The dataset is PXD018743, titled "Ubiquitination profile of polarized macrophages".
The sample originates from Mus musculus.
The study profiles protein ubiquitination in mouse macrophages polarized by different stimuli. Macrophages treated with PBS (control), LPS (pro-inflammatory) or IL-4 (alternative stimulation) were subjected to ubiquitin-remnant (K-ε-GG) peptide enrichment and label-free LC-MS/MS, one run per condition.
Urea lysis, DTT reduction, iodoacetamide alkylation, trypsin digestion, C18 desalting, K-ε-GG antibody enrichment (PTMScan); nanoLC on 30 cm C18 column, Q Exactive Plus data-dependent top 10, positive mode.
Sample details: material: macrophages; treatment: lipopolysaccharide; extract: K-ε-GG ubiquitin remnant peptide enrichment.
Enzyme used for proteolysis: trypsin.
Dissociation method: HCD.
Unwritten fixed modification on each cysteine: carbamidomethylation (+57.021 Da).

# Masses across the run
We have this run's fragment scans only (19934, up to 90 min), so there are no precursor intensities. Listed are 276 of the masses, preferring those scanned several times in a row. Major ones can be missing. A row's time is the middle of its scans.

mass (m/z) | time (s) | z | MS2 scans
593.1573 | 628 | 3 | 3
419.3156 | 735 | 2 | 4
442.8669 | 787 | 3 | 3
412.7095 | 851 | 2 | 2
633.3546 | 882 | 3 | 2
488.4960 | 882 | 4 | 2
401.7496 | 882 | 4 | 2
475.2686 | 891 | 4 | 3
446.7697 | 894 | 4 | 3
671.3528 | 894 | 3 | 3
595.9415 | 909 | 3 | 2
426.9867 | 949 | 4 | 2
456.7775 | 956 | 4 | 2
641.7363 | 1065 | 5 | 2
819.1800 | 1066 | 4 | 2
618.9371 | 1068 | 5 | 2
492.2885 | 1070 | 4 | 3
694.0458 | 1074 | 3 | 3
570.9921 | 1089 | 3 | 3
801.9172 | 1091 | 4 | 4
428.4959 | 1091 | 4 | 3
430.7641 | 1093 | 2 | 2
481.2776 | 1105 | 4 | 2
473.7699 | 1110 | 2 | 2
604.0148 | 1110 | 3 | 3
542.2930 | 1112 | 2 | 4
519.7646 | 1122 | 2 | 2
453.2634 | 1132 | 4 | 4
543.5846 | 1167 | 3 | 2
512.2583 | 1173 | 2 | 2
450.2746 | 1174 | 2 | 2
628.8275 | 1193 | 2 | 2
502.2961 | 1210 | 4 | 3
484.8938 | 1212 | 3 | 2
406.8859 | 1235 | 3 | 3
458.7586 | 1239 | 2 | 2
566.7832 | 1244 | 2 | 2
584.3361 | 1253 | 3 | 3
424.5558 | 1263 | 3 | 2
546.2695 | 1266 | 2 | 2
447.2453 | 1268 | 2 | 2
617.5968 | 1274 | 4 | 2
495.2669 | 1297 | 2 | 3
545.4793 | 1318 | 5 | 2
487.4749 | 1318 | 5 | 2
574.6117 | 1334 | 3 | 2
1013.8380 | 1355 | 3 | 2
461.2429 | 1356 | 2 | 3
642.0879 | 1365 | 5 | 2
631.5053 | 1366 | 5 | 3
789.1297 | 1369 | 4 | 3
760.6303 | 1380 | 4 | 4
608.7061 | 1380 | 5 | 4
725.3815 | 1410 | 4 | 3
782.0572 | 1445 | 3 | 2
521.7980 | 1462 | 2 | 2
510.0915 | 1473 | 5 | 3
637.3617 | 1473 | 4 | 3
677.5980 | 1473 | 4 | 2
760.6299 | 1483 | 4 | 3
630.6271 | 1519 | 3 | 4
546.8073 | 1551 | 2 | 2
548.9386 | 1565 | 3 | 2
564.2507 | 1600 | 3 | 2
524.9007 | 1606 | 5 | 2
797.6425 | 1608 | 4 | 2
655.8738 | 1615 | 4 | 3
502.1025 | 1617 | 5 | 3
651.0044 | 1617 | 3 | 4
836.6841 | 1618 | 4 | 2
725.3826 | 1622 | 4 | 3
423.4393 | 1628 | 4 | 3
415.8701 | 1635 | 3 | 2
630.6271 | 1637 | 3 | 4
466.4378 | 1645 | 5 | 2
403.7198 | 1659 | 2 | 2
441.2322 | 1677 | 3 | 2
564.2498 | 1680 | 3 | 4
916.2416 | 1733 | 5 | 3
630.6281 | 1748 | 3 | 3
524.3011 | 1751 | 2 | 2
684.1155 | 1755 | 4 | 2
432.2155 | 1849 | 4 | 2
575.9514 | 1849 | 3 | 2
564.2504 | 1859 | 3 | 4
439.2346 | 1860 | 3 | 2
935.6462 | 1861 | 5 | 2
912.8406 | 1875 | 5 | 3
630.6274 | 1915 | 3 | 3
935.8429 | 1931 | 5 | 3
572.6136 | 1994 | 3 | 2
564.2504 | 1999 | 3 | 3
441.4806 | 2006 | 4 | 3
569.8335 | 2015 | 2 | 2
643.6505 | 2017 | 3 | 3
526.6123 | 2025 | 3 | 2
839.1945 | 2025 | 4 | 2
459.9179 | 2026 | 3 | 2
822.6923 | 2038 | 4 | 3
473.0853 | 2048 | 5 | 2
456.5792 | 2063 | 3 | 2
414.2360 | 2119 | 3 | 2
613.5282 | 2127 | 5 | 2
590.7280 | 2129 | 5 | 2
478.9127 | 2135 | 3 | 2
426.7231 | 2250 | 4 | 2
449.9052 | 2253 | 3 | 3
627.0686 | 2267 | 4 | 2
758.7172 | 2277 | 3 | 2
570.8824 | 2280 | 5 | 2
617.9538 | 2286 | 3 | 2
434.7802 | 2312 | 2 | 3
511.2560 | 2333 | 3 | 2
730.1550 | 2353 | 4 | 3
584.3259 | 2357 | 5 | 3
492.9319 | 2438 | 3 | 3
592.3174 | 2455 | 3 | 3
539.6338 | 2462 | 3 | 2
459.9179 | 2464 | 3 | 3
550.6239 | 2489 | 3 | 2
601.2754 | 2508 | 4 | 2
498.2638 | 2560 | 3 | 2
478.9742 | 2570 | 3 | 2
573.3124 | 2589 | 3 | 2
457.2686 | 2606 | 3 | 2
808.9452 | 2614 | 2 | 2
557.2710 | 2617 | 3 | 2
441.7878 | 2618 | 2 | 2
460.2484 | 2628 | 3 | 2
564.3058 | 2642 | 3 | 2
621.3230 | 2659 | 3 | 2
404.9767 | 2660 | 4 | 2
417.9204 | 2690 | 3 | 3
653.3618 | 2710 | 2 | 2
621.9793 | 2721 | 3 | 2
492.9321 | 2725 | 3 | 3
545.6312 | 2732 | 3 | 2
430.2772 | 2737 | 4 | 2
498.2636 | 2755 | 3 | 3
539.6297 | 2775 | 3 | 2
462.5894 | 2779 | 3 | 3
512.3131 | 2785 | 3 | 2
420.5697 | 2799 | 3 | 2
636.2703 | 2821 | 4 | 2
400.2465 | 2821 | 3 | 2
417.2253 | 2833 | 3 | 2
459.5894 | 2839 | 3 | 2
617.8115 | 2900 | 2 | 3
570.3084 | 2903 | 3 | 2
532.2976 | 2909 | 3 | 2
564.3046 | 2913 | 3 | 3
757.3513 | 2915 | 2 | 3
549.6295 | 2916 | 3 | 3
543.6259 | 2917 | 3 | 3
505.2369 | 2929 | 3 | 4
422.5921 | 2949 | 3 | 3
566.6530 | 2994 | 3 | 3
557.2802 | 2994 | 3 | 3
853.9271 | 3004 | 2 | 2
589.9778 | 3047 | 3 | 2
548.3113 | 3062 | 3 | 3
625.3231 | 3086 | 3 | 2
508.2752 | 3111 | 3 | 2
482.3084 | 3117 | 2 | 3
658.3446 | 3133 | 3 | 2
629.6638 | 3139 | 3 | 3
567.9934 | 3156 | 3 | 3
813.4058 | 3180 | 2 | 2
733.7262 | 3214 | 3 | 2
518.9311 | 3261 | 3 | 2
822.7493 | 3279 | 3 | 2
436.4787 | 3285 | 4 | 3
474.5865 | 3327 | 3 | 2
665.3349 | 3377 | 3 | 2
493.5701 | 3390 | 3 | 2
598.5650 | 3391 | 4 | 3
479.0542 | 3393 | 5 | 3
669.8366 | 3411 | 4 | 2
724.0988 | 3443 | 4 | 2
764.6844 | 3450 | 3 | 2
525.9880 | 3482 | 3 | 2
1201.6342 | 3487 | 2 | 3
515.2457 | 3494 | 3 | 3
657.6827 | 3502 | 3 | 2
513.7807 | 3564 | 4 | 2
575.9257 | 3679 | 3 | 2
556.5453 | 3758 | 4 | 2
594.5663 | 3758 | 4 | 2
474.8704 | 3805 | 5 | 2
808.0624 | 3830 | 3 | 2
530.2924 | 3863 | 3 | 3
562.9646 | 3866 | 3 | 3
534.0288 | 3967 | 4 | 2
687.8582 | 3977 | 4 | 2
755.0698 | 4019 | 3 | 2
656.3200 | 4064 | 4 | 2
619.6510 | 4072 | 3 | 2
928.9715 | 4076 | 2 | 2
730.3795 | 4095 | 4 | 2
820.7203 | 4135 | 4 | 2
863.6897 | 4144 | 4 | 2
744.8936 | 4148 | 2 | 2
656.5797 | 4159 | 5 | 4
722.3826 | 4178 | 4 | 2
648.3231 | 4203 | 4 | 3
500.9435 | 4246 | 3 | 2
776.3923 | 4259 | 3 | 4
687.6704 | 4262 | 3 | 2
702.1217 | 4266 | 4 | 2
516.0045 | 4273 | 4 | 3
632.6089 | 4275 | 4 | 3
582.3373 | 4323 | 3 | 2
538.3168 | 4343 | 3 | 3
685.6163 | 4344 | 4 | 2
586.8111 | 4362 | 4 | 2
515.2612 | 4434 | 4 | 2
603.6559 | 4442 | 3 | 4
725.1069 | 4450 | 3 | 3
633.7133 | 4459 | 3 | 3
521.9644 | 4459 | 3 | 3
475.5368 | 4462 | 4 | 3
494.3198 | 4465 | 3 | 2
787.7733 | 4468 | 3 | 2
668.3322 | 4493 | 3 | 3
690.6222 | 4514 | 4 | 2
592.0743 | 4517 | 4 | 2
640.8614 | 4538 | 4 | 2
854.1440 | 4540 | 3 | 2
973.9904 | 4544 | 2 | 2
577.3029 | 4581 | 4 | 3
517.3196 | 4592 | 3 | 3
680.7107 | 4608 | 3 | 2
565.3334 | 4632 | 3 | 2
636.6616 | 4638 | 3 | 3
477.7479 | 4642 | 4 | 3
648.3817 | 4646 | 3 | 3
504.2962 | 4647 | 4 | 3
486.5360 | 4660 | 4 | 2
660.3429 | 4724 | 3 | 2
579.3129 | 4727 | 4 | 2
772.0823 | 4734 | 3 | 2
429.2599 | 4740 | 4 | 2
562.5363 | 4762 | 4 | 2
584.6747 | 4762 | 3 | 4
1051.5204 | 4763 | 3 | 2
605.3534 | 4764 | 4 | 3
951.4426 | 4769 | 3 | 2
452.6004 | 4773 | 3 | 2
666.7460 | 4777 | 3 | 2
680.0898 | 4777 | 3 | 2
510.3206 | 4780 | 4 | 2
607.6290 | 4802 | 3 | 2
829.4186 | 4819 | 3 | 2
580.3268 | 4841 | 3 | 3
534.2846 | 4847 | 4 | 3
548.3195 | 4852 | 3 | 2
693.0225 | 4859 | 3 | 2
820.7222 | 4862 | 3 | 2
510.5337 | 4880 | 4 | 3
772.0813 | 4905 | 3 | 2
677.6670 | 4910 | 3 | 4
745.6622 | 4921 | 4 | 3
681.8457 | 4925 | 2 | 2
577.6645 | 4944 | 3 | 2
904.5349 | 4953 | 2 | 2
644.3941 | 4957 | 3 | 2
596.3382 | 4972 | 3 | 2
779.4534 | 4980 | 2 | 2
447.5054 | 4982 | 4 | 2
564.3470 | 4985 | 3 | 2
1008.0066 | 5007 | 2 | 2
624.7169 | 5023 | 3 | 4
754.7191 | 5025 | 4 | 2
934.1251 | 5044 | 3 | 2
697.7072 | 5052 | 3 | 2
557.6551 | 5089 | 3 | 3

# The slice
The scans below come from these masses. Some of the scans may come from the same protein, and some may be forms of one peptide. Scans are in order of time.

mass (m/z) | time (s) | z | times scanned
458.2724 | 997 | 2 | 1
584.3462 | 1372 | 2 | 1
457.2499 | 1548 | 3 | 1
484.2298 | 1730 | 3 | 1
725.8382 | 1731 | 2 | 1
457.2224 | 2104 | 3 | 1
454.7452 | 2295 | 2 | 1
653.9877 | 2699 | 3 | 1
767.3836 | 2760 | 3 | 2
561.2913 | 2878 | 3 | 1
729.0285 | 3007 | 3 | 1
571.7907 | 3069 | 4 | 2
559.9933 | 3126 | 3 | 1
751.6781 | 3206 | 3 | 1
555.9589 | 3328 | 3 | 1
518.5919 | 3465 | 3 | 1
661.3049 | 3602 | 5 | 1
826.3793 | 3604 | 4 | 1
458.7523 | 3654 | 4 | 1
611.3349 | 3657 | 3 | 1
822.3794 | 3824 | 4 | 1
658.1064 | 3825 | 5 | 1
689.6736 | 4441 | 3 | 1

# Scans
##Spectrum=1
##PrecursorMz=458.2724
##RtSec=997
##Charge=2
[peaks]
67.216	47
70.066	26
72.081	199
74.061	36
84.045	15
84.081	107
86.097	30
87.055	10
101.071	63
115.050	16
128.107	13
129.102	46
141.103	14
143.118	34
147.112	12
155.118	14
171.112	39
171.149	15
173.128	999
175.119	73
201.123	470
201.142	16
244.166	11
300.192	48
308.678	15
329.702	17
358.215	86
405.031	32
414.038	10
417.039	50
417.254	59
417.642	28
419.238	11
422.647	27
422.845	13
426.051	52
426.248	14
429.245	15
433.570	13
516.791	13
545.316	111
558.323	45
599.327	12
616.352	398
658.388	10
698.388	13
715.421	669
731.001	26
Peaks accounted for: immonium V at 72.081, a1 at 74.061, immonium Q-17 at 84.045, immonium Q at 101.071, int VA-28 at 143.118, int VA at 171.112, a2 at 173.128, y1 at 175.119, b2 at 201.123, b3 at 300.192, y4(2+) at 308.678, y5(2+) at 358.215, y2 at 417.254, y3 at 545.316, y4-17 at 599.327, y4 at 616.352, y5-17 at 698.388, y5 at 715.421
Proposed peptide: TVVAQK(+114.04)R (0.98)
Protein: E3 ubiquitin-protein ligase RNF213 (Rnf213, E9Q555)

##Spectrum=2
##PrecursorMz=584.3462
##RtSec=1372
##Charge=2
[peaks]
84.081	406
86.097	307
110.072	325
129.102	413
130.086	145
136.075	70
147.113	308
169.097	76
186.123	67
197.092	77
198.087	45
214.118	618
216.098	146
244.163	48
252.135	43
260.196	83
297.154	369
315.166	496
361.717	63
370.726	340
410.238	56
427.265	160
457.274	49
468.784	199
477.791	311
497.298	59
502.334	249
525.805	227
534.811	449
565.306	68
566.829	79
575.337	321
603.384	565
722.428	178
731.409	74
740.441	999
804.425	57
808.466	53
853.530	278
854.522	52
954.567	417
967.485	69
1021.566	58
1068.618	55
Peaks accounted for: immonium K-17 at 84.081, immonium L/I at 86.097, immonium H at 110.072, y1-18 at 129.102, y1-17 at 130.086, y1 at 147.113, a2 at 186.123, b2-17 at 197.092, int NT-18 at 198.087, b2 at 214.118, int NT at 216.098, y2 at 260.196, b3-18 at 297.154, b3 at 315.166, y5-18(2+) at 361.717, y5(2+) at 370.726, b4-18 at 410.238, y6(2+) at 427.265, int TK(+114.04)L at 457.274, y7-18(2+) at 468.784, y7(2+) at 477.791, y3 at 502.334, y8-18(2+) at 525.805, y8(2+) at 534.811, b5 at 565.306, parent-18(2+) at 575.337, y4 at 603.384, y5-18 at 722.428, y5 at 740.441, y6 at 853.530, y7 at 954.567, b8 at 1021.566, y8 at 1068.618
Proposed peptide: VNTLHTK(+114.04)LK (0.99)
Protein: E3 ubiquitin-protein ligase RNF213 (Rnf213, E9Q555)

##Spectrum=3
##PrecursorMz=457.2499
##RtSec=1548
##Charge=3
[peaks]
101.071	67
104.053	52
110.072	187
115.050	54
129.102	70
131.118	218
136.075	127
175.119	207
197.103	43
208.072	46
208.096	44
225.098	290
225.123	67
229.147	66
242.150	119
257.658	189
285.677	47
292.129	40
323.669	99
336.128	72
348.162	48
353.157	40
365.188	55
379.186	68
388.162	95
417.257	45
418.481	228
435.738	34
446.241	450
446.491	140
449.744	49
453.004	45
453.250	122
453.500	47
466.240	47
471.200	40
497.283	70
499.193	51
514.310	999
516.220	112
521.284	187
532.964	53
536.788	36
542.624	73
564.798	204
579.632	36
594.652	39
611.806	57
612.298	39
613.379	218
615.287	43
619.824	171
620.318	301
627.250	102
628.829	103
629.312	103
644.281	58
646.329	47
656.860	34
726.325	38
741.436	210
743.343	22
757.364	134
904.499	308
Peaks accounted for: immonium Q at 101.071, immonium H at 110.072, immonium Y at 136.075, y1 at 175.119, int SH-28 at 197.103, int SH at 225.098, b2-17 at 225.123, b2 at 242.150, y3(2+) at 257.658, int YQ at 292.129, int QSH at 353.157, b6(2+) at 379.186, int SHY at 388.162, y2 at 417.257, b4 at 466.240, y3-17 at 497.283, y3 at 514.310, int QSHY at 516.220, y7(2+) at 521.284, y8(2+) at 564.798, y4 at 613.379, y9-18(2+) at 619.824, y9-17(2+) at 620.318, y9(2+) at 628.829, y5 at 741.436, b6 at 757.364, y6 at 904.499
Proposed peptide: LQSHYQVPK(+114.04)R (0.99)
Protein: E3 ubiquitin-protein ligase RNF213 (Rnf213, E9Q555)

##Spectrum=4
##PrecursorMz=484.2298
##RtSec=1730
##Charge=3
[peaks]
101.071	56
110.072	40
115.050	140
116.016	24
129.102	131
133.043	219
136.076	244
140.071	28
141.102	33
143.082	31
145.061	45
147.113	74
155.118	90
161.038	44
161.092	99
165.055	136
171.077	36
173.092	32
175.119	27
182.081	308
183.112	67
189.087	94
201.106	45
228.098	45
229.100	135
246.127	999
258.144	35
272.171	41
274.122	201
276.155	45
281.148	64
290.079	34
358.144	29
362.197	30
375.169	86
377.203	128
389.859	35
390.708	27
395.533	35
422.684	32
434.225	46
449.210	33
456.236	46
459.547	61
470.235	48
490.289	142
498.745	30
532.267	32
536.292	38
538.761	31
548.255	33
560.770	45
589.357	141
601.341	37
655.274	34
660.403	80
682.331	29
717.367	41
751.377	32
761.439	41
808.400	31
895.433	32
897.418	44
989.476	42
Peaks accounted for: immonium Q at 101.071, immonium H at 110.072, a1 at 133.043, immonium Y at 136.076, int SG at 145.061, int TS-28 at 161.092, int TS-18 at 171.077, y1 at 182.081, int TS at 189.087, a2 at 246.127, b2 at 274.122, y2 at 281.148, b3 at 375.169, int GHK(+114.04)V at 536.292, y9(2+) at 538.761, y5 at 717.367, y8 at 989.476
Proposed peptide: CLTSGSQGHK(+114.04)VY (0.99)
Protein: E3 ubiquitin-protein ligase RNF213 (Rnf213, E9Q555)

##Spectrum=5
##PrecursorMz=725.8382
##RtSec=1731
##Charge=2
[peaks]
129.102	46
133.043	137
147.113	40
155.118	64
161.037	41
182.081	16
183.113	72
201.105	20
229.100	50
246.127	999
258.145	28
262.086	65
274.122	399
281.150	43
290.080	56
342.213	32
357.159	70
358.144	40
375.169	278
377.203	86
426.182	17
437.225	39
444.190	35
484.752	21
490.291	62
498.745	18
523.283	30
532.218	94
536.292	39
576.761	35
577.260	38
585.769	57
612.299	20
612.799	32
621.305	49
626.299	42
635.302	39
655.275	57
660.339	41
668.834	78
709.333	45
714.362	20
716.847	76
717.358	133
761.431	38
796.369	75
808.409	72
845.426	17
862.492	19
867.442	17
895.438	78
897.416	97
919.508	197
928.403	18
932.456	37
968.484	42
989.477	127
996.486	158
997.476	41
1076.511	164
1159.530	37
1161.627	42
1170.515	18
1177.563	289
The same neutral mass as scan 4, in a different charge state and at about the same time. Recurring here: that scan's b2, b3, y1, y2 and y8.
Peaks accounted for: a1 at 133.043, y1 at 182.081, a2 at 246.127, b2 at 274.122, y2 at 281.150, int K(+114.04)V at 342.213, b3-18 at 357.159, b3 at 375.169, int GHK(+114.04) at 437.225, b4-18 at 444.190, y3 at 523.283, int GHK(+114.04)V at 536.292, b10-18(2+) at 576.761, b10-17(2+) at 577.260, b10(2+) at 585.769, b11-18(2+) at 626.299, b11(2+) at 635.302, y4 at 660.339, y6 at 845.426, y7 at 932.456, y8 at 989.477, y9 at 1076.511, y10 at 1177.563
Proposed peptide: CLTSGSQGHK(+114.04)VY (0.99)
Protein: E3 ubiquitin-protein ligase RNF213 (Rnf213, E9Q555)

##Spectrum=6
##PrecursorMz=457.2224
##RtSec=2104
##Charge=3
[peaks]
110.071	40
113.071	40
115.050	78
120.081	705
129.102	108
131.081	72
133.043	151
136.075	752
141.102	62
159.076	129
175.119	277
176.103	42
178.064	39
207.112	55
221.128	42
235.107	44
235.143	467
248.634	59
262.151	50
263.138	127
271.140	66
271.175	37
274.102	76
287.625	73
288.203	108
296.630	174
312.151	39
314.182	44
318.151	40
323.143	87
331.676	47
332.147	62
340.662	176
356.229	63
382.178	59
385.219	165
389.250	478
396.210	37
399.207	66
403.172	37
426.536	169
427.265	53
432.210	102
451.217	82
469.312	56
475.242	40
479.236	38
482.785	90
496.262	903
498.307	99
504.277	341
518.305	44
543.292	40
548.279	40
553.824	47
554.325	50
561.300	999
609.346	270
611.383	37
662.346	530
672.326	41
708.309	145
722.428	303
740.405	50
Peaks accounted for: immonium F at 120.081, int SA-28 at 131.081, a1 at 133.043, int SA at 159.076, y1 at 175.119, y2-17 at 271.175, int TGD at 274.102, y2 at 288.203, y6(2+) at 331.676, y3 at 389.250, y7-18(2+) at 396.210, b2 at 403.172, y8-17(2+) at 432.210, parent-18(3+) at 451.217, y9-18(2+) at 475.242, y4 at 504.277, y5-18 at 543.292, int K(+114.04)SAF at 548.279, y5 at 561.300, y6 at 662.346, b5 at 708.309
Proposed peptide: CK(+114.04)SAFTGDTLR (0.99)
Protein: E3 ubiquitin-protein ligase RNF213 (Rnf213, E9Q555)

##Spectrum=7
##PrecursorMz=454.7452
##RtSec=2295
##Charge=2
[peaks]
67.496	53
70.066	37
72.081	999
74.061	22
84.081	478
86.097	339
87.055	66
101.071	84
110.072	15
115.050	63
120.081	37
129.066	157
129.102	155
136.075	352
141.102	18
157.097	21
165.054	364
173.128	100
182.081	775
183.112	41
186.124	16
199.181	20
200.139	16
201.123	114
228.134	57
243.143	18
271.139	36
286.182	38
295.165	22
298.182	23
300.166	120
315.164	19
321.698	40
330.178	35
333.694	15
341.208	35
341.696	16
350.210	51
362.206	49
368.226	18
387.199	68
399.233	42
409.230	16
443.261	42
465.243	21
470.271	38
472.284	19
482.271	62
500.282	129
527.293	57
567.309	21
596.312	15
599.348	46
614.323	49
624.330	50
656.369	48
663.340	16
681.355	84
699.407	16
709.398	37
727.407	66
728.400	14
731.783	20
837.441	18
Peaks accounted for: immonium V at 72.081, immonium L/I at 86.097, a2 at 101.071, b2 at 129.066, int GV-28 at 129.102, immonium Y at 136.075, int GV at 157.097, int SL-28 at 173.128, y1 at 182.081, int SL-18 at 183.112, a3 at 200.139, int SL at 201.123, b3 at 228.134, y2 at 295.165, int GK(+114.04) at 300.166, int K(+114.04)S at 330.178, int GK(+114.04)S at 387.199, int VGK(+114.04) at 399.233, int K(+114.04)SL at 443.261, int GK(+114.04)SL at 500.282, b5 at 527.293, b6-18 at 596.312, b6 at 614.323, y4 at 624.330, y5-18 at 663.340, y5 at 681.355, b7-18 at 709.398, b7 at 727.407, y7 at 837.441
Proposed peptide: AGVGK(+114.04)SLY (0.99)
Protein: E3 ubiquitin-protein ligase RNF213 (Rnf213, E9Q555)

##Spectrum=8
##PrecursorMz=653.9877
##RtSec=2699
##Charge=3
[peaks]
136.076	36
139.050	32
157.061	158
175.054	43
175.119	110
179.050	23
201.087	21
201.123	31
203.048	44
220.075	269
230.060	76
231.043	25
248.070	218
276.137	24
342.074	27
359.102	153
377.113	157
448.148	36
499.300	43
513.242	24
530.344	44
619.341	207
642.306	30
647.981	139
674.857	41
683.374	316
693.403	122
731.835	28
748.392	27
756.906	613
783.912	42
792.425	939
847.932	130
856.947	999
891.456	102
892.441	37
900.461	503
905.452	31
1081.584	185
Peaks accounted for: immonium Y at 136.076, y1 at 175.119, int EA at 201.087, a2 at 220.075, b2-18 at 230.060, b2 at 248.070, int FQ at 276.137, b3-18 at 359.102, b3 at 377.113, b4 at 448.148, y3 at 530.344, y8(2+) at 619.341, parent-18(3+) at 647.981, y9-17(2+) at 674.857, y9(2+) at 683.374, y4 at 693.403, y10-17(2+) at 748.392, y10(2+) at 756.906, y11-17(2+) at 783.912, y11(2+) at 792.425, y12-18(2+) at 847.932, y12(2+) at 856.947, y13-18(2+) at 891.456, y13(2+) at 900.461, y7 at 1081.584
Proposed peptide: CSEAFQRPYQYLK(+114.04)R (0.99)
Protein: E3 ubiquitin-protein ligase RNF213 (Rnf213, E9Q555)

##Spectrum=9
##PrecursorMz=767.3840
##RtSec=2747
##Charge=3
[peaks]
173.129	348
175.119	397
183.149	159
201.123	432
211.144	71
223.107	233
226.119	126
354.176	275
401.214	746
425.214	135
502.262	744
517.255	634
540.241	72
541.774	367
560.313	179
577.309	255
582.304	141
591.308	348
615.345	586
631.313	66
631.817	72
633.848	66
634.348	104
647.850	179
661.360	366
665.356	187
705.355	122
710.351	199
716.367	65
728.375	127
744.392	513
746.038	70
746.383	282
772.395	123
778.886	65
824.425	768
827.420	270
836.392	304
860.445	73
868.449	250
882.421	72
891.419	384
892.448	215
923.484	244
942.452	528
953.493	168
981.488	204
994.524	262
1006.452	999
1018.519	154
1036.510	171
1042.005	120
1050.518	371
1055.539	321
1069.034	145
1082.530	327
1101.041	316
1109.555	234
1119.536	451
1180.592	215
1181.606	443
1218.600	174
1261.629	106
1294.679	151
Peaks accounted for: a2 at 173.129, y1 at 175.119, b2 at 201.123, y3 at 401.214, y4 at 502.262, b4 at 517.255, b8(2+) at 541.774, b9-18(2+) at 582.304, b9(2+) at 591.308, y5 at 615.345, b10(2+) at 647.850, y6 at 744.392, b12(2+) at 778.886, y7-64 at 827.420, y14-64(2+) at 860.445, y7 at 891.419, y14(2+) at 892.448, y8-64 at 942.452, b7 at 953.493, y8 at 1006.452, y16-64(2+) at 1018.519, y16-17(2+) at 1042.005, y16(2+) at 1050.518, y9-64 at 1055.539, y17-64(2+) at 1069.034, b8 at 1082.530, y17(2+) at 1101.041, y9 at 1119.536, b9 at 1181.606, y10 at 1218.600, b10 at 1294.679
Proposed peptide: VTCRPPK(+114.04)EVIDM(+15.99)ELTPER (0.99)
Protein: E3 ubiquitin-protein ligase RNF213 (Rnf213, E9Q555)

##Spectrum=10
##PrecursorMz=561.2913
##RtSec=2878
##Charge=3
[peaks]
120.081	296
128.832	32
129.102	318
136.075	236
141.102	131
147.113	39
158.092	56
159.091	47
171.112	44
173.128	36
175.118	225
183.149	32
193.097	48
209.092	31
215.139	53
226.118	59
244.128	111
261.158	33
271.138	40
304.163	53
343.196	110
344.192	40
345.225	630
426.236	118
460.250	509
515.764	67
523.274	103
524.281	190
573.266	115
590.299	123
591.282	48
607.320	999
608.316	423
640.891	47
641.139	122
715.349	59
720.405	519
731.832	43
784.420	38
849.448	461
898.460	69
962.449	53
Peaks accounted for: immonium F at 120.081, y1-17 at 158.092, int GL at 171.112, y1 at 175.118, b2-18 at 226.118, b2 at 244.128, int LF at 261.158, y5(2+) at 304.163, b3 at 343.196, int TK(+114.04) at 344.192, y3 at 345.225, b4-64 at 426.236, y4 at 460.250, b5-18 at 573.266, y5-17 at 590.299, b5 at 591.282, y5 at 607.320, y6 at 720.405, y7 at 849.448, b7-64 at 898.460, b7 at 962.449
Proposed peptide: KDVM(+15.99)TK(+114.04)ELFDGLR (0.99)
Protein: E3 ubiquitin-protein ligase RNF213 (Rnf213, E9Q555)

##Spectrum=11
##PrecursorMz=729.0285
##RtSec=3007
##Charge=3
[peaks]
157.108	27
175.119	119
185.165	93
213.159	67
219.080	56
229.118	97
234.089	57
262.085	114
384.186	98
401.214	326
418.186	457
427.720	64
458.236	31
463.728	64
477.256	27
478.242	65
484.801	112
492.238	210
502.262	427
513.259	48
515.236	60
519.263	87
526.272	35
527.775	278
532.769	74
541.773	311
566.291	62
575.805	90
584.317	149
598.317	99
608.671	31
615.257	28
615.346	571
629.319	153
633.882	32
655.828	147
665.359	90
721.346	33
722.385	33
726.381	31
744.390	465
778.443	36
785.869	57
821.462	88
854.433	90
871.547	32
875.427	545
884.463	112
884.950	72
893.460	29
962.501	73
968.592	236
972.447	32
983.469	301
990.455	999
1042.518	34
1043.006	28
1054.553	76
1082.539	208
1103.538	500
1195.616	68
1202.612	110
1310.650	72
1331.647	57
Relative to scan 9, the neutral mass is about 115.07 Da lighter. Shared peaks include that scan's y1, y3, y4, y5 and y6. Shifted by that mass, divided by the ion's charge: that scan's b12(2+) to 721.346 (b11(2+) here), y10 to 1103.538 (y9 here).
Peaks accounted for: y1-18 at 157.108, y1 at 175.119, int VI-28 at 185.165, int VI at 213.159, int EV at 229.118, a2 at 234.089, b2 at 262.085, y3-17 at 384.186, y3 at 401.214, b3 at 418.186, b6(2+) at 427.720, b7(2+) at 492.238, y4 at 502.262, b4 at 515.236, b8-18(2+) at 532.769, b8(2+) at 541.773, int PPK(+114.04)E at 566.291, b9(2+) at 598.317, y5 at 615.346, b10(2+) at 655.828, int PPK(+114.04)EV at 665.359, b11(2+) at 721.346, y6-18 at 726.381, y6 at 744.390, int PPK(+114.04)EVI at 778.443, b12(2+) at 785.869, b6 at 854.433, y7 at 875.427, y15(2+) at 962.501, y8-18 at 972.447, b7 at 983.469, y8 at 990.455, y16(2+) at 1042.518, b8 at 1082.539, y9 at 1103.538, b9 at 1195.616, y10 at 1202.612, b10 at 1310.650, y11 at 1331.647
Proposed peptide: TCRPPK(+114.04)EVIDMELTPER (0.99)
Protein: E3 ubiquitin-protein ligase RNF213 (Rnf213, E9Q555)

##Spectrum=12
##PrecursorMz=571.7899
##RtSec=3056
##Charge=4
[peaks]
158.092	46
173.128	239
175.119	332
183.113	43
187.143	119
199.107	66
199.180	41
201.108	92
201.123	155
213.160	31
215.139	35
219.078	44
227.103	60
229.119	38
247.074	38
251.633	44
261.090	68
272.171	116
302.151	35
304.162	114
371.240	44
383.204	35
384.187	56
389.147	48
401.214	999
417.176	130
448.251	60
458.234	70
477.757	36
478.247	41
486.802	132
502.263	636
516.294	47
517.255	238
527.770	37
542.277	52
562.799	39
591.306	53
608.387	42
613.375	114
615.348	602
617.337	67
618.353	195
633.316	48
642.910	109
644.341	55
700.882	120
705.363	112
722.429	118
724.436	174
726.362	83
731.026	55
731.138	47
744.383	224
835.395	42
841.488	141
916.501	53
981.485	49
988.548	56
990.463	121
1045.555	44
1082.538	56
Against scan 9, the neutral mass is about 16.00 Da lighter. Shared peaks include that scan's b4, b8, b9(2+), y1, y3, y4, y5 and y6. Moved by the same mass: that scan's y8 to 990.463.
Peaks accounted for: y1-17 at 158.092, a2 at 173.128, y1 at 175.119, b2-18 at 183.113, int LT-28 at 187.143, int TP at 199.107, y3(2+) at 201.108, b2 at 201.123, int VI at 213.160, int LT at 215.139, int DM-28 at 219.078, int PE at 227.103, int EV at 229.119, int DM at 247.074, y4(2+) at 251.633, int ME at 261.090, y2 at 304.162, y3-18 at 383.204, y3-17 at 384.187, y3 at 401.214, y4 at 502.263, b4 at 517.255, b9(2+) at 591.306, y5 at 615.348, b11(2+) at 705.363, y6 at 744.383, b13(2+) at 835.395, y8 at 990.463, b8 at 1082.538
Proposed peptide: VTCRPPK(+114.04)EVIDMELTPER (0.99)
Protein: E3 ubiquitin-protein ligase RNF213 (Rnf213, E9Q555)

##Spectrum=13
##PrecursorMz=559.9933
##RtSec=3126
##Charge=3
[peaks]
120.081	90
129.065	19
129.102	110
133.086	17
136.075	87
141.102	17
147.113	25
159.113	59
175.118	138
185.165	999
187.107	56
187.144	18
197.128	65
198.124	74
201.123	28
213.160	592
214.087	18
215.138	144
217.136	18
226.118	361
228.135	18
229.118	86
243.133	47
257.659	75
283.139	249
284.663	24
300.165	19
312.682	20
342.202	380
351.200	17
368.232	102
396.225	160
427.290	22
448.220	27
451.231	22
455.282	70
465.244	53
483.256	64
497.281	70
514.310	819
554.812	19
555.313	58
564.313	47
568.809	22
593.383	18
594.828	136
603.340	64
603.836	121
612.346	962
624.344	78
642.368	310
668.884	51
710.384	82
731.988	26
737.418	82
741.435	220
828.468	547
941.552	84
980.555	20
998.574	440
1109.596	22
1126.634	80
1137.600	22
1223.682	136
Peaks accounted for: int SV-28 at 159.113, y1 at 175.118, a2 at 185.165, int SV at 187.107, int PQ-28 at 198.124, int LS at 201.123, b2 at 213.160, int EI-28 at 215.138, int PQ at 226.118, int VQ at 228.135, int VE at 229.118, int EI at 243.133, y3(2+) at 257.659, int PQG at 283.139, b3 at 342.202, int IPQG at 396.225, a4 at 427.290, b4 at 455.282, int PQGLS at 483.256, y3-17 at 497.281, y3 at 514.310, y9-18(2+) at 554.812, y10-18(2+) at 603.340, y10-17(2+) at 603.836, y10(2+) at 612.346, y4 at 642.368, y11(2+) at 668.884, b7 at 737.418, y5 at 741.435, y6 at 828.468, y7 at 941.552, y8-18 at 980.555, y8 at 998.574, y9-17 at 1109.596, y9 at 1126.634, y10 at 1223.682
Proposed peptide: LVEIPQGLSVQPK(+114.04)R (0.99)
Protein: E3 ubiquitin-protein ligase RNF213 (Rnf213, E9Q555)

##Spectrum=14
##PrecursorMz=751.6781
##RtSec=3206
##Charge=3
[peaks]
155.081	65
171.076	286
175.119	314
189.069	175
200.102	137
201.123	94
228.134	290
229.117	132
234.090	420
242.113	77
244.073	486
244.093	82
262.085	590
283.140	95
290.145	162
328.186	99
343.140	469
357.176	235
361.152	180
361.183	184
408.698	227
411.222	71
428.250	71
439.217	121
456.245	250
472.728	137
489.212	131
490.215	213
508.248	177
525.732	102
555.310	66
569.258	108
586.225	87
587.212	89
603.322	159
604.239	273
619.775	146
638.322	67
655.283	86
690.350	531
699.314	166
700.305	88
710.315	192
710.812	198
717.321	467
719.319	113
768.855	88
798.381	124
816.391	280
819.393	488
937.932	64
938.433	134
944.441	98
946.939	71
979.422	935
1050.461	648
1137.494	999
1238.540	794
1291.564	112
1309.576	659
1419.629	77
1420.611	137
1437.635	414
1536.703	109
Peaks accounted for: y1 at 175.119, int QA at 200.102, int TV at 201.123, int VQ at 228.134, int DL at 229.117, a2 at 234.090, b2-18 at 244.073, int QD at 244.093, b2 at 262.085, y2 at 290.145, int DLV at 328.186, b3-18 at 343.140, int QDL at 357.176, b3 at 361.152, y3 at 361.183, int VQDL at 456.245, b4 at 489.212, y7(2+) at 490.215, y8(2+) at 525.732, b5-18 at 586.225, b5-17 at 587.212, y4 at 603.322, b5 at 604.239, y10(2+) at 619.775, y5 at 690.350, b6-18 at 699.314, y12-18(2+) at 710.315, y12-17(2+) at 710.812, b6 at 717.321, y12(2+) at 719.319, y13(2+) at 768.855, b7-18 at 798.381, b7 at 816.391, y6 at 819.393, b8 at 944.441, y7 at 979.422, y8 at 1050.461, y9 at 1137.494, y10 at 1238.540, y11-18 at 1291.564, y11 at 1309.576, y12-18 at 1419.629, y12-17 at 1420.611, y12 at 1437.635, y13 at 1536.703
Proposed peptide: CTVQDLVQATSACESK(+114.04)ADR (0.99)
Protein: E3 ubiquitin-protein ligase RNF213 (Rnf213, E9Q555)

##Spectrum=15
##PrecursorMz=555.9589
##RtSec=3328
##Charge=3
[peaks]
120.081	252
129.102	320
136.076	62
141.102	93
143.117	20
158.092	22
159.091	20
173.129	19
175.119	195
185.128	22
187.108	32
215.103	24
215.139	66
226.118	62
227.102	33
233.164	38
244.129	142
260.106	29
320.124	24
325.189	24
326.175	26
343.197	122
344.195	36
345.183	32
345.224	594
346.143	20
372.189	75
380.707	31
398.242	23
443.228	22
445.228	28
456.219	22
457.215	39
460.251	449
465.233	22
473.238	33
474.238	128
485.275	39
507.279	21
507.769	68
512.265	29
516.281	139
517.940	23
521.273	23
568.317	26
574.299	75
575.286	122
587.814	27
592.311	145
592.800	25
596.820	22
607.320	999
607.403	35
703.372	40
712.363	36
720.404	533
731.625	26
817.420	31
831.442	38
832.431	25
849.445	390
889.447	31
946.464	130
Compared with scan 10, this peptide measures about 16.00 Da lighter. Recurring here: that scan's b2, b3, y1, y3, y4, y5, y6 and y7. Shifted by that mass: that scan's b5 to 575.286, b7 to 946.464.
Peaks accounted for: immonium F at 120.081, y1-17 at 158.092, y1 at 175.119, int DV-28 at 187.108, int DV at 215.103, b2-18 at 226.118, b2-17 at 227.102, b2 at 244.129, int FDG at 320.124, b3-18 at 325.189, b3 at 343.197, int TK(+114.04) at 344.195, y3 at 345.224, int DVM at 346.143, int K(+114.04)E at 372.189, y4-17 at 443.228, b4-17 at 457.215, y4 at 460.251, int TK(+114.04)E at 473.238, b4 at 474.238, int K(+114.04)EL at 485.275, b8-18(2+) at 521.273, int VMTK(+114.04) at 574.299, b5 at 575.286, y9-18(2+) at 587.814, y9(2+) at 596.820, y5 at 607.320, y6-17 at 703.372, y6 at 720.404, b6 at 817.420, y7-18 at 831.442, y7 at 849.445, b7 at 946.464
Proposed peptide: KDVMTK(+114.04)ELFDGLR (0.99)
Protein: E3 ubiquitin-protein ligase RNF213 (Rnf213, E9Q555)

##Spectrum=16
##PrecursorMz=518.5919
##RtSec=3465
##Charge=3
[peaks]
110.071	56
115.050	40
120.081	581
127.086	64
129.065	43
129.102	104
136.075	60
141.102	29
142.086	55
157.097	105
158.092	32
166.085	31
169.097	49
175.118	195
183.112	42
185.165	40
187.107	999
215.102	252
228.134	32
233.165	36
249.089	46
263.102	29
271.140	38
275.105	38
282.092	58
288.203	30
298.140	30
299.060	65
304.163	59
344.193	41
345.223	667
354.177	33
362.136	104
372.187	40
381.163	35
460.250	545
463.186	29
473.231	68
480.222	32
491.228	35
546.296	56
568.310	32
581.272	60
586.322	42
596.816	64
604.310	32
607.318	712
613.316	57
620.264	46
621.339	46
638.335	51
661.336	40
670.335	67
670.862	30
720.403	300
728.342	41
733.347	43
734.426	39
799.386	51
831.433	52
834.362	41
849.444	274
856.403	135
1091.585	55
Relative to scan 10, the neutral mass is about 128.10 Da lighter. Shared peaks include scan 10's y1, y3, y4, y5, y5(2+), y6 and y7. Moved by the same mass: that scan's b3 to 215.102 (b2 here), b5 to 463.186 (b4 here), b7 to 834.362 (b6 here).
Peaks accounted for: immonium F at 120.081, y1-17 at 158.092, y1 at 175.118, a2 at 187.107, b2 at 215.102, int M(+15.99)T at 249.089, int FD at 263.102, y2 at 288.203, b3-64 at 298.140, y5(2+) at 304.163, int TK(+114.04) at 344.193, y3 at 345.223, int K(+114.04)E-18 at 354.177, b3 at 362.136, int K(+114.04)E at 372.187, y4 at 460.250, b4 at 463.186, int TK(+114.04)E at 473.231, int M(+15.99)TK(+114.04) at 491.228, y8(2+) at 546.296, int TK(+114.04)EL at 586.322, y9(2+) at 596.816, y5 at 607.318, y10-64(2+) at 638.335, y10-18(2+) at 661.336, y10(2+) at 670.335, y6 at 720.403, y7-18 at 831.433, b6 at 834.362, y7 at 849.444, y8 at 1091.585
Proposed peptide: DVM(+15.99)TK(+114.04)ELFDGLR (0.99)
Protein: E3 ubiquitin-protein ligase RNF213 (Rnf213, E9Q555)

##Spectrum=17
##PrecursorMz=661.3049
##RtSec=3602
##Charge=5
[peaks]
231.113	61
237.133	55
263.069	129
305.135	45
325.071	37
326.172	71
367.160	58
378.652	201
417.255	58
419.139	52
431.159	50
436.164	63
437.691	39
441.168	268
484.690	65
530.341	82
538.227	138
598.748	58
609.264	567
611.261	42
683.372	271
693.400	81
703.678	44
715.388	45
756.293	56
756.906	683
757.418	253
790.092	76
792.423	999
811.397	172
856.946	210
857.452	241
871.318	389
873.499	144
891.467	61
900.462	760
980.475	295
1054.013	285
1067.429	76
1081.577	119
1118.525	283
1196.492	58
Against scan 8, the neutral mass is about 1342.55 Da heavier. The peaks in common include scan 8's y3, y4, y7, y9(2+), y10(2+), y11(2+), y12(2+) and y13(2+).
Peaks accounted for: int M(+15.99)D at 263.069, b6(2+) at 305.135, int PVE at 326.172, b7(2+) at 378.652, y2 at 417.255, int DPAM(+15.99) at 431.159, b8(2+) at 436.164, b4 at 441.168, b9(2+) at 484.690, y3 at 530.341, b5 at 538.227, b11(2+) at 598.748, b6 at 609.264, y9(2+) at 683.372, y4 at 693.400, b7 at 756.293, y10(2+) at 756.906, y11(2+) at 792.423, y18(3+) at 811.397, y12(2+) at 856.946, y12(2+) iso1 at 857.452, b8 at 871.318, y13-18(2+) at 891.467, y13(2+) at 900.462, y14(2+) at 980.475, y15(2+) at 1054.013, b10 at 1067.429, y7 at 1081.577, y16(2+) at 1118.525, b11 at 1196.492
Proposed peptide: SHTDPAM(+15.99)DPVEFCSEAFQRPYQYLK(+114.04)R (0.99)
Protein: E3 ubiquitin-protein ligase RNF213 (Rnf213, E9Q555)

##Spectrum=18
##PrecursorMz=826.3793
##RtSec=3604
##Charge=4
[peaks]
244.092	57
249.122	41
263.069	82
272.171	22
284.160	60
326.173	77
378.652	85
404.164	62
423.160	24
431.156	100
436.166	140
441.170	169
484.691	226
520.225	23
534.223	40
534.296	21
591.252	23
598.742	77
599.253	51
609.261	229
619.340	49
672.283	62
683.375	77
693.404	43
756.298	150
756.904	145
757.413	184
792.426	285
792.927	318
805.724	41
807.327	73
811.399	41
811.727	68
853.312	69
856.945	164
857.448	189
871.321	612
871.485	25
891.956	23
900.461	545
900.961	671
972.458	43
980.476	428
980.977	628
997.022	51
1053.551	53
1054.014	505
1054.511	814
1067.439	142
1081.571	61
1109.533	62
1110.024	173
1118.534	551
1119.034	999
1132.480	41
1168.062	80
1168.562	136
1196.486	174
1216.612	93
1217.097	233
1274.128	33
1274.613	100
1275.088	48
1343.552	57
Same neutral mass as scan 17, in a different charge state and at about the same time. Shared peaks include scan 17's y10(2+), y11(2+), y12(2+), y13(2+), y14(2+), y15(2+), y16(2+) and y18(3+).
Peaks accounted for: int M(+15.99)D at 263.069, b7(2+) at 378.652, b4-18 at 423.160, int DPAM(+15.99) at 431.156, b8(2+) at 436.166, b4 at 441.170, b9(2+) at 484.691, b10(2+) at 534.223, b6-18 at 591.252, b11(2+) at 598.742, b6 at 609.261, y8(2+) at 619.340, b12(2+) at 672.283, y9(2+) at 683.375, y4 at 693.404, b7 at 756.298, y10(2+) at 756.904, y10(2+) iso1 at 757.413, y11(2+) at 792.426, y11(2+) iso1 at 792.927, b8-64 at 807.327, y18(3+) at 811.399, y18(3+) iso1 at 811.727, b8-18 at 853.312, y12(2+) at 856.945, y12(2+) iso1 at 857.448, b8 at 871.321, y13-17(2+) at 891.956, y13(2+) at 900.461, y13(2+) iso1 at 900.961, y14(2+) at 980.476, y14(2+) iso1 at 980.977, y15(2+) at 1054.014, y15(2+) iso1 at 1054.511, b10 at 1067.439, y7 at 1081.571, y16-18(2+) at 1109.533, y16-17(2+) at 1110.024, y16(2+) at 1118.534, y16(2+) iso1 at 1119.034, b11-64 at 1132.480, y17(2+) at 1168.062, y17(2+) iso1 at 1168.562, b11 at 1196.486, b12 at 1343.552
Proposed peptide: SHTDPAM(+15.99)DPVEFCSEAFQRPYQYLK(+114.04)R (0.99)
Protein: E3 ubiquitin-protein ligase RNF213 (Rnf213, E9Q555)

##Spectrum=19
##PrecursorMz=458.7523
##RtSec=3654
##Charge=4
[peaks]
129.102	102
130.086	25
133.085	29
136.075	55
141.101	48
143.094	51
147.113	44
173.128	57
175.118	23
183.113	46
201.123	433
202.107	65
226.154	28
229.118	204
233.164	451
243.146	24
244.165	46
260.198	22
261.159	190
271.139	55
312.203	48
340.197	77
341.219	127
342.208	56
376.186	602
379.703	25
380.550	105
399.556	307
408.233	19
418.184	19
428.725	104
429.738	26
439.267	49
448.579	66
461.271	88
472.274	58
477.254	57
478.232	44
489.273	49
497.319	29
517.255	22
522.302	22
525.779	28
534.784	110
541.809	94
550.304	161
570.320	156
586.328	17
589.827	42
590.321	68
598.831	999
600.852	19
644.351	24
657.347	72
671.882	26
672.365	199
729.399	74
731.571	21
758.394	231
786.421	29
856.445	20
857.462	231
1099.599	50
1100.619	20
Peaks accounted for: y1-18 at 129.102, y1-17 at 130.086, y1 at 147.113, int VT-28 at 173.128, int VT-18 at 183.113, int VT at 201.123, y2-18 at 226.154, int LD at 229.118, a2 at 233.164, b2-18 at 243.146, y2 at 244.165, b2 at 261.159, int PK(+114.04)-28 at 312.203, int PK(+114.04) at 340.197, y3 at 341.219, b3 at 376.186, y6(2+) at 379.703, y9(3+) at 399.556, int TCR at 418.184, int PK(+114.04)V at 439.267, y10(3+) at 448.579, a4 at 461.271, b4 at 489.273, y4 at 497.319, int VTCR at 517.255, y8(2+) at 550.304, y9-18(2+) at 589.827, y9-17(2+) at 590.321, y9(2+) at 598.831, y5 at 657.347, y10(2+) at 672.365, y6 at 758.394, y12(2+) at 786.421, int PK(+114.04)VTCR at 856.445, y7 at 857.462, y8 at 1099.599
Proposed peptide: FLDLFPK(+114.04)VTCRPPK (0.99)
Protein: E3 ubiquitin-protein ligase RNF213 (Rnf213, E9Q555)

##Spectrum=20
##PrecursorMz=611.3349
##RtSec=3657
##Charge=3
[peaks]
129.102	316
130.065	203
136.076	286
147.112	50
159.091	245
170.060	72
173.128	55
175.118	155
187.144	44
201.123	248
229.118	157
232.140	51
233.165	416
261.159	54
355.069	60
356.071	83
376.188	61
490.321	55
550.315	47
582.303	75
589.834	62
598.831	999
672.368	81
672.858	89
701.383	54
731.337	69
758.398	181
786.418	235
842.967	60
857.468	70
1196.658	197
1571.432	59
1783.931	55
The same neutral mass as scan 19, in a different charge state and at about the same time. Recurring here: that scan's b3, y1, y6, y7, y8(2+), y9(2+), y10(2+) and y12(2+).
Peaks accounted for: y1-18 at 129.102, y1 at 147.112, int VT-28 at 173.128, int VT at 201.123, int LD at 229.118, a2 at 233.165, b2 at 261.159, b3 at 376.188, y8(2+) at 550.315, y9-18(2+) at 589.834, y9(2+) at 598.831, y10(2+) at 672.368, y6 at 758.398, y12(2+) at 786.418, y13(2+) at 842.967, y7 at 857.468, y9 at 1196.658
Proposed peptide: FLDLFPK(+114.04)VTCRPPK (0.99)
Protein: E3 ubiquitin-protein ligase RNF213 (Rnf213, E9Q555)

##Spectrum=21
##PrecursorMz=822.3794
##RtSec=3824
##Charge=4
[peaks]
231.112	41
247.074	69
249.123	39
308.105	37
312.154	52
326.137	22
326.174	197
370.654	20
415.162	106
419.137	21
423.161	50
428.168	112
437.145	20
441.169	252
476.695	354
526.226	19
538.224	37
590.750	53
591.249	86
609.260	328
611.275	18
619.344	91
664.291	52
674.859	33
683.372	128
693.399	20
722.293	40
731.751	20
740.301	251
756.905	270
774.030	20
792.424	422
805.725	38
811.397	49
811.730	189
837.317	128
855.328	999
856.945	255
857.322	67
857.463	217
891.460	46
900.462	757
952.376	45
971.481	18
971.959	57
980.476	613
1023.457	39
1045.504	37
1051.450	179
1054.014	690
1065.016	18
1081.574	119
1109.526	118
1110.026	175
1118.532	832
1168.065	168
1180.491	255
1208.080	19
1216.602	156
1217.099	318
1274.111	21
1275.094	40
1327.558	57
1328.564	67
Relative to scan 18, this peptide measures about 16.00 Da lighter. Shared peaks include scan 18's y11(2+), y12(2+), y13(2+), y14(2+), y15(2+), y16(2+), y17(2+) and y18(3+). Moved by the same mass, divided by the ion's charge: scan 18's b7 to 740.301, b7(2+) to 370.654, b8 to 855.328, b8(2+) to 428.168, b9(2+) to 476.695.
Peaks accounted for: int MD at 247.074, int FC at 308.105, int DPV at 312.154, b7(2+) at 370.654, int DPAM at 415.162, int EFC-18 at 419.137, b4-18 at 423.161, b8(2+) at 428.168, int EFC at 437.145, b4 at 441.169, b9(2+) at 476.695, b10(2+) at 526.226, b5 at 538.224, b11(2+) at 590.750, b6-18 at 591.249, b6 at 609.260, y8(2+) at 619.344, y9-17(2+) at 674.859, y9(2+) at 683.372, y4 at 693.399, b7-18 at 722.293, b7 at 740.301, y10(2+) at 756.905, y11(2+) at 792.424, y18(3+) at 811.397, b8-18 at 837.317, b8 at 855.328, y12(2+) at 856.945, y13-18(2+) at 891.460, y13(2+) at 900.462, b9 at 952.376, y14-17(2+) at 971.959, y14(2+) at 980.476, a10 at 1023.457, y15-17(2+) at 1045.504, b10 at 1051.450, y15(2+) at 1054.014, y7 at 1081.574, y16-18(2+) at 1109.526, y16-17(2+) at 1110.026, y16(2+) at 1118.532, y17(2+) at 1168.065, b11 at 1180.491, y18-17(2+) at 1208.080, y18(2+) at 1216.602, y18(2+) iso1 at 1217.099, y19(2+) at 1274.111, b12 at 1327.558, b12 iso1 at 1328.564
Proposed peptide: SHTDPAMDPVEFCSEAFQRPYQYLK(+114.04)R (0.98)
Protein: E3 ubiquitin-protein ligase RNF213 (Rnf213, E9Q555)

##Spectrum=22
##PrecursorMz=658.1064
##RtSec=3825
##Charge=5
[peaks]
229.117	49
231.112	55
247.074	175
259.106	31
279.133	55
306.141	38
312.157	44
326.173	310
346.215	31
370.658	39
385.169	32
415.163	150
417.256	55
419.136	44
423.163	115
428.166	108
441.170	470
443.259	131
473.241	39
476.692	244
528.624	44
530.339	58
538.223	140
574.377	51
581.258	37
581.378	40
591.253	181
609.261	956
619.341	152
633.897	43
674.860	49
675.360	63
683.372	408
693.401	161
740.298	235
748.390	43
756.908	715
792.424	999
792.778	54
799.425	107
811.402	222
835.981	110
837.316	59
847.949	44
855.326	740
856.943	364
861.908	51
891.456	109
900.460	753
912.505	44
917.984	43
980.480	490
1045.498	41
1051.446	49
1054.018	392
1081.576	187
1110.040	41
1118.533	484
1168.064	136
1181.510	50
The same neutral mass as scan 21, in a different charge state and at about the same time. Shared peaks include scan 21's y11(2+), y12(2+), y13(2+), y14(2+), y15(2+), y16(2+), y17(2+) and y18(3+).
Peaks accounted for: int VE at 229.117, int MD at 247.074, int PVE at 326.173, b7(2+) at 370.658, int TDPA at 385.169, int DPAM at 415.163, y2 at 417.256, b4-18 at 423.163, b8(2+) at 428.166, b4 at 441.170, int PVEF at 473.241, b9(2+) at 476.692, y11(3+) at 528.624, y3 at 530.339, b5 at 538.223, b6-18 at 591.253, b6 at 609.261, y8(2+) at 619.341, y9-17(2+) at 674.860, y9-17(2+) iso1 at 675.360, y9(2+) at 683.372, y4 at 693.401, b7 at 740.298, y10-17(2+) at 748.390, y10(2+) at 756.908, y11(2+) at 792.424, y18(3+) at 811.402, b8-18 at 837.316, y12-18(2+) at 847.949, b8 at 855.326, y12(2+) at 856.943, y13-18(2+) at 891.456, y13(2+) at 900.460, y14(2+) at 980.480, y15-17(2+) at 1045.498, b10 at 1051.446, y15(2+) at 1054.018, y7 at 1081.576, y16(2+) at 1118.533, y17(2+) at 1168.064
Proposed peptide: SHTDPAMDPVEFCSEAFQRPYQYLK(+114.04)R (0.99)
Protein: E3 ubiquitin-protein ligase RNF213 (Rnf213, E9Q555)

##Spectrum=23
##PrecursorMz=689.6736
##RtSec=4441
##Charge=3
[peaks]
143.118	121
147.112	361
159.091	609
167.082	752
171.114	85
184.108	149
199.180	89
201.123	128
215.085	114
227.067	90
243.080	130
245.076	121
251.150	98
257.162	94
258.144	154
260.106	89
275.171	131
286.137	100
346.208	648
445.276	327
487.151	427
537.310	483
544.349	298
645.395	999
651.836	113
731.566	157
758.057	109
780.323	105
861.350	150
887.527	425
Peaks accounted for: int VA-28 at 143.118, y1 at 147.112, immonium W at 159.091, int VA at 171.114, int TV at 201.123, int ED-18 at 227.067, b2-17 at 243.080, int ED at 245.076, y2-18 at 257.162, y2-17 at 258.144, b2 at 260.106, y2 at 275.171, y3 at 346.208, y4 at 445.276, b4-17 at 487.151, y8(2+) at 537.310, y5 at 544.349, y6 at 645.395, y10(2+) at 651.836, b7-18 at 861.350, y7 at 887.527
Proposed peptide: QMEDFLDNWK(+114.04)TVVAQK with an M+1 precursor (0.99)
Protein: E3 ubiquitin-protein ligase RNF213 (Rnf213, E9Q555)

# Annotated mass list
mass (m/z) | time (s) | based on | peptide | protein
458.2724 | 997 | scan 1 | TVVAQK(+114.04)R | Rnf213
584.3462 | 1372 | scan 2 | VNTLHTK(+114.04)LK | Rnf213
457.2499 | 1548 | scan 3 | LQSHYQVPK(+114.04)R | Rnf213
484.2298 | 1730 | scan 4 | CLTSGSQGHK(+114.04)VY | Rnf213
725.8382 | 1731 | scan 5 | CLTSGSQGHK(+114.04)VY | Rnf213
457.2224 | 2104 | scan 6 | CK(+114.04)SAFTGDTLR | Rnf213
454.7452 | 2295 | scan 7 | AGVGK(+114.04)SLY | Rnf213
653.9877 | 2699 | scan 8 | CSEAFQRPYQYLK(+114.04)R | Rnf213
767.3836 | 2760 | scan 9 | VTCRPPK(+114.04)EVIDM(+15.99)ELTPER | Rnf213
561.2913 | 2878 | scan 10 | KDVM(+15.99)TK(+114.04)ELFDGLR | Rnf213
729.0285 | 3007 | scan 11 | TCRPPK(+114.04)EVIDMELTPER | Rnf213
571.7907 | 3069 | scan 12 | VTCRPPK(+114.04)EVIDMELTPER | Rnf213
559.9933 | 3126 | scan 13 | LVEIPQGLSVQPK(+114.04)R | Rnf213
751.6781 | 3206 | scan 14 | CTVQDLVQATSACESK(+114.04)ADR | Rnf213
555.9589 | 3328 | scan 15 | KDVMTK(+114.04)ELFDGLR | Rnf213
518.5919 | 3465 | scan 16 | DVM(+15.99)TK(+114.04)ELFDGLR | Rnf213
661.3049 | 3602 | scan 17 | SHTDPAM(+15.99)DPVEFCSEAFQRPYQYLK(+114.04)R | Rnf213
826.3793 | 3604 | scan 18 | SHTDPAM(+15.99)DPVEFCSEAFQRPYQYLK(+114.04)R | Rnf213
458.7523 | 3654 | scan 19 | FLDLFPK(+114.04)VTCRPPK | Rnf213
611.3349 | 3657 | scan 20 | FLDLFPK(+114.04)VTCRPPK | Rnf213
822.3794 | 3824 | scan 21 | SHTDPAMDPVEFCSEAFQRPYQYLK(+114.04)R | Rnf213
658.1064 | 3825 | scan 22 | SHTDPAMDPVEFCSEAFQRPYQYLK(+114.04)R | Rnf213
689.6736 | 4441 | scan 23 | QMEDFLDNWK(+114.04)TVVAQK with an M+1 precursor | Rnf213

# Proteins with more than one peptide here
- Scans 1, 2, 3, 4, 5, 6, 7, 8, 9, 10, 11, 12, 13, 14, 15, 16, 17, 18, 19, 20, 21, 22 and 23: 16 peptides of E3 ubiquitin-protein ligase RNF213 (Rnf213, E9Q555). These scans cover residues 1641-1657, 1698-1716, 1843-1854, 1925-1934, 1956-1972, 2058-2071, 2084-2134, 2196-2206 and 2304-2316 of its 5148 residues.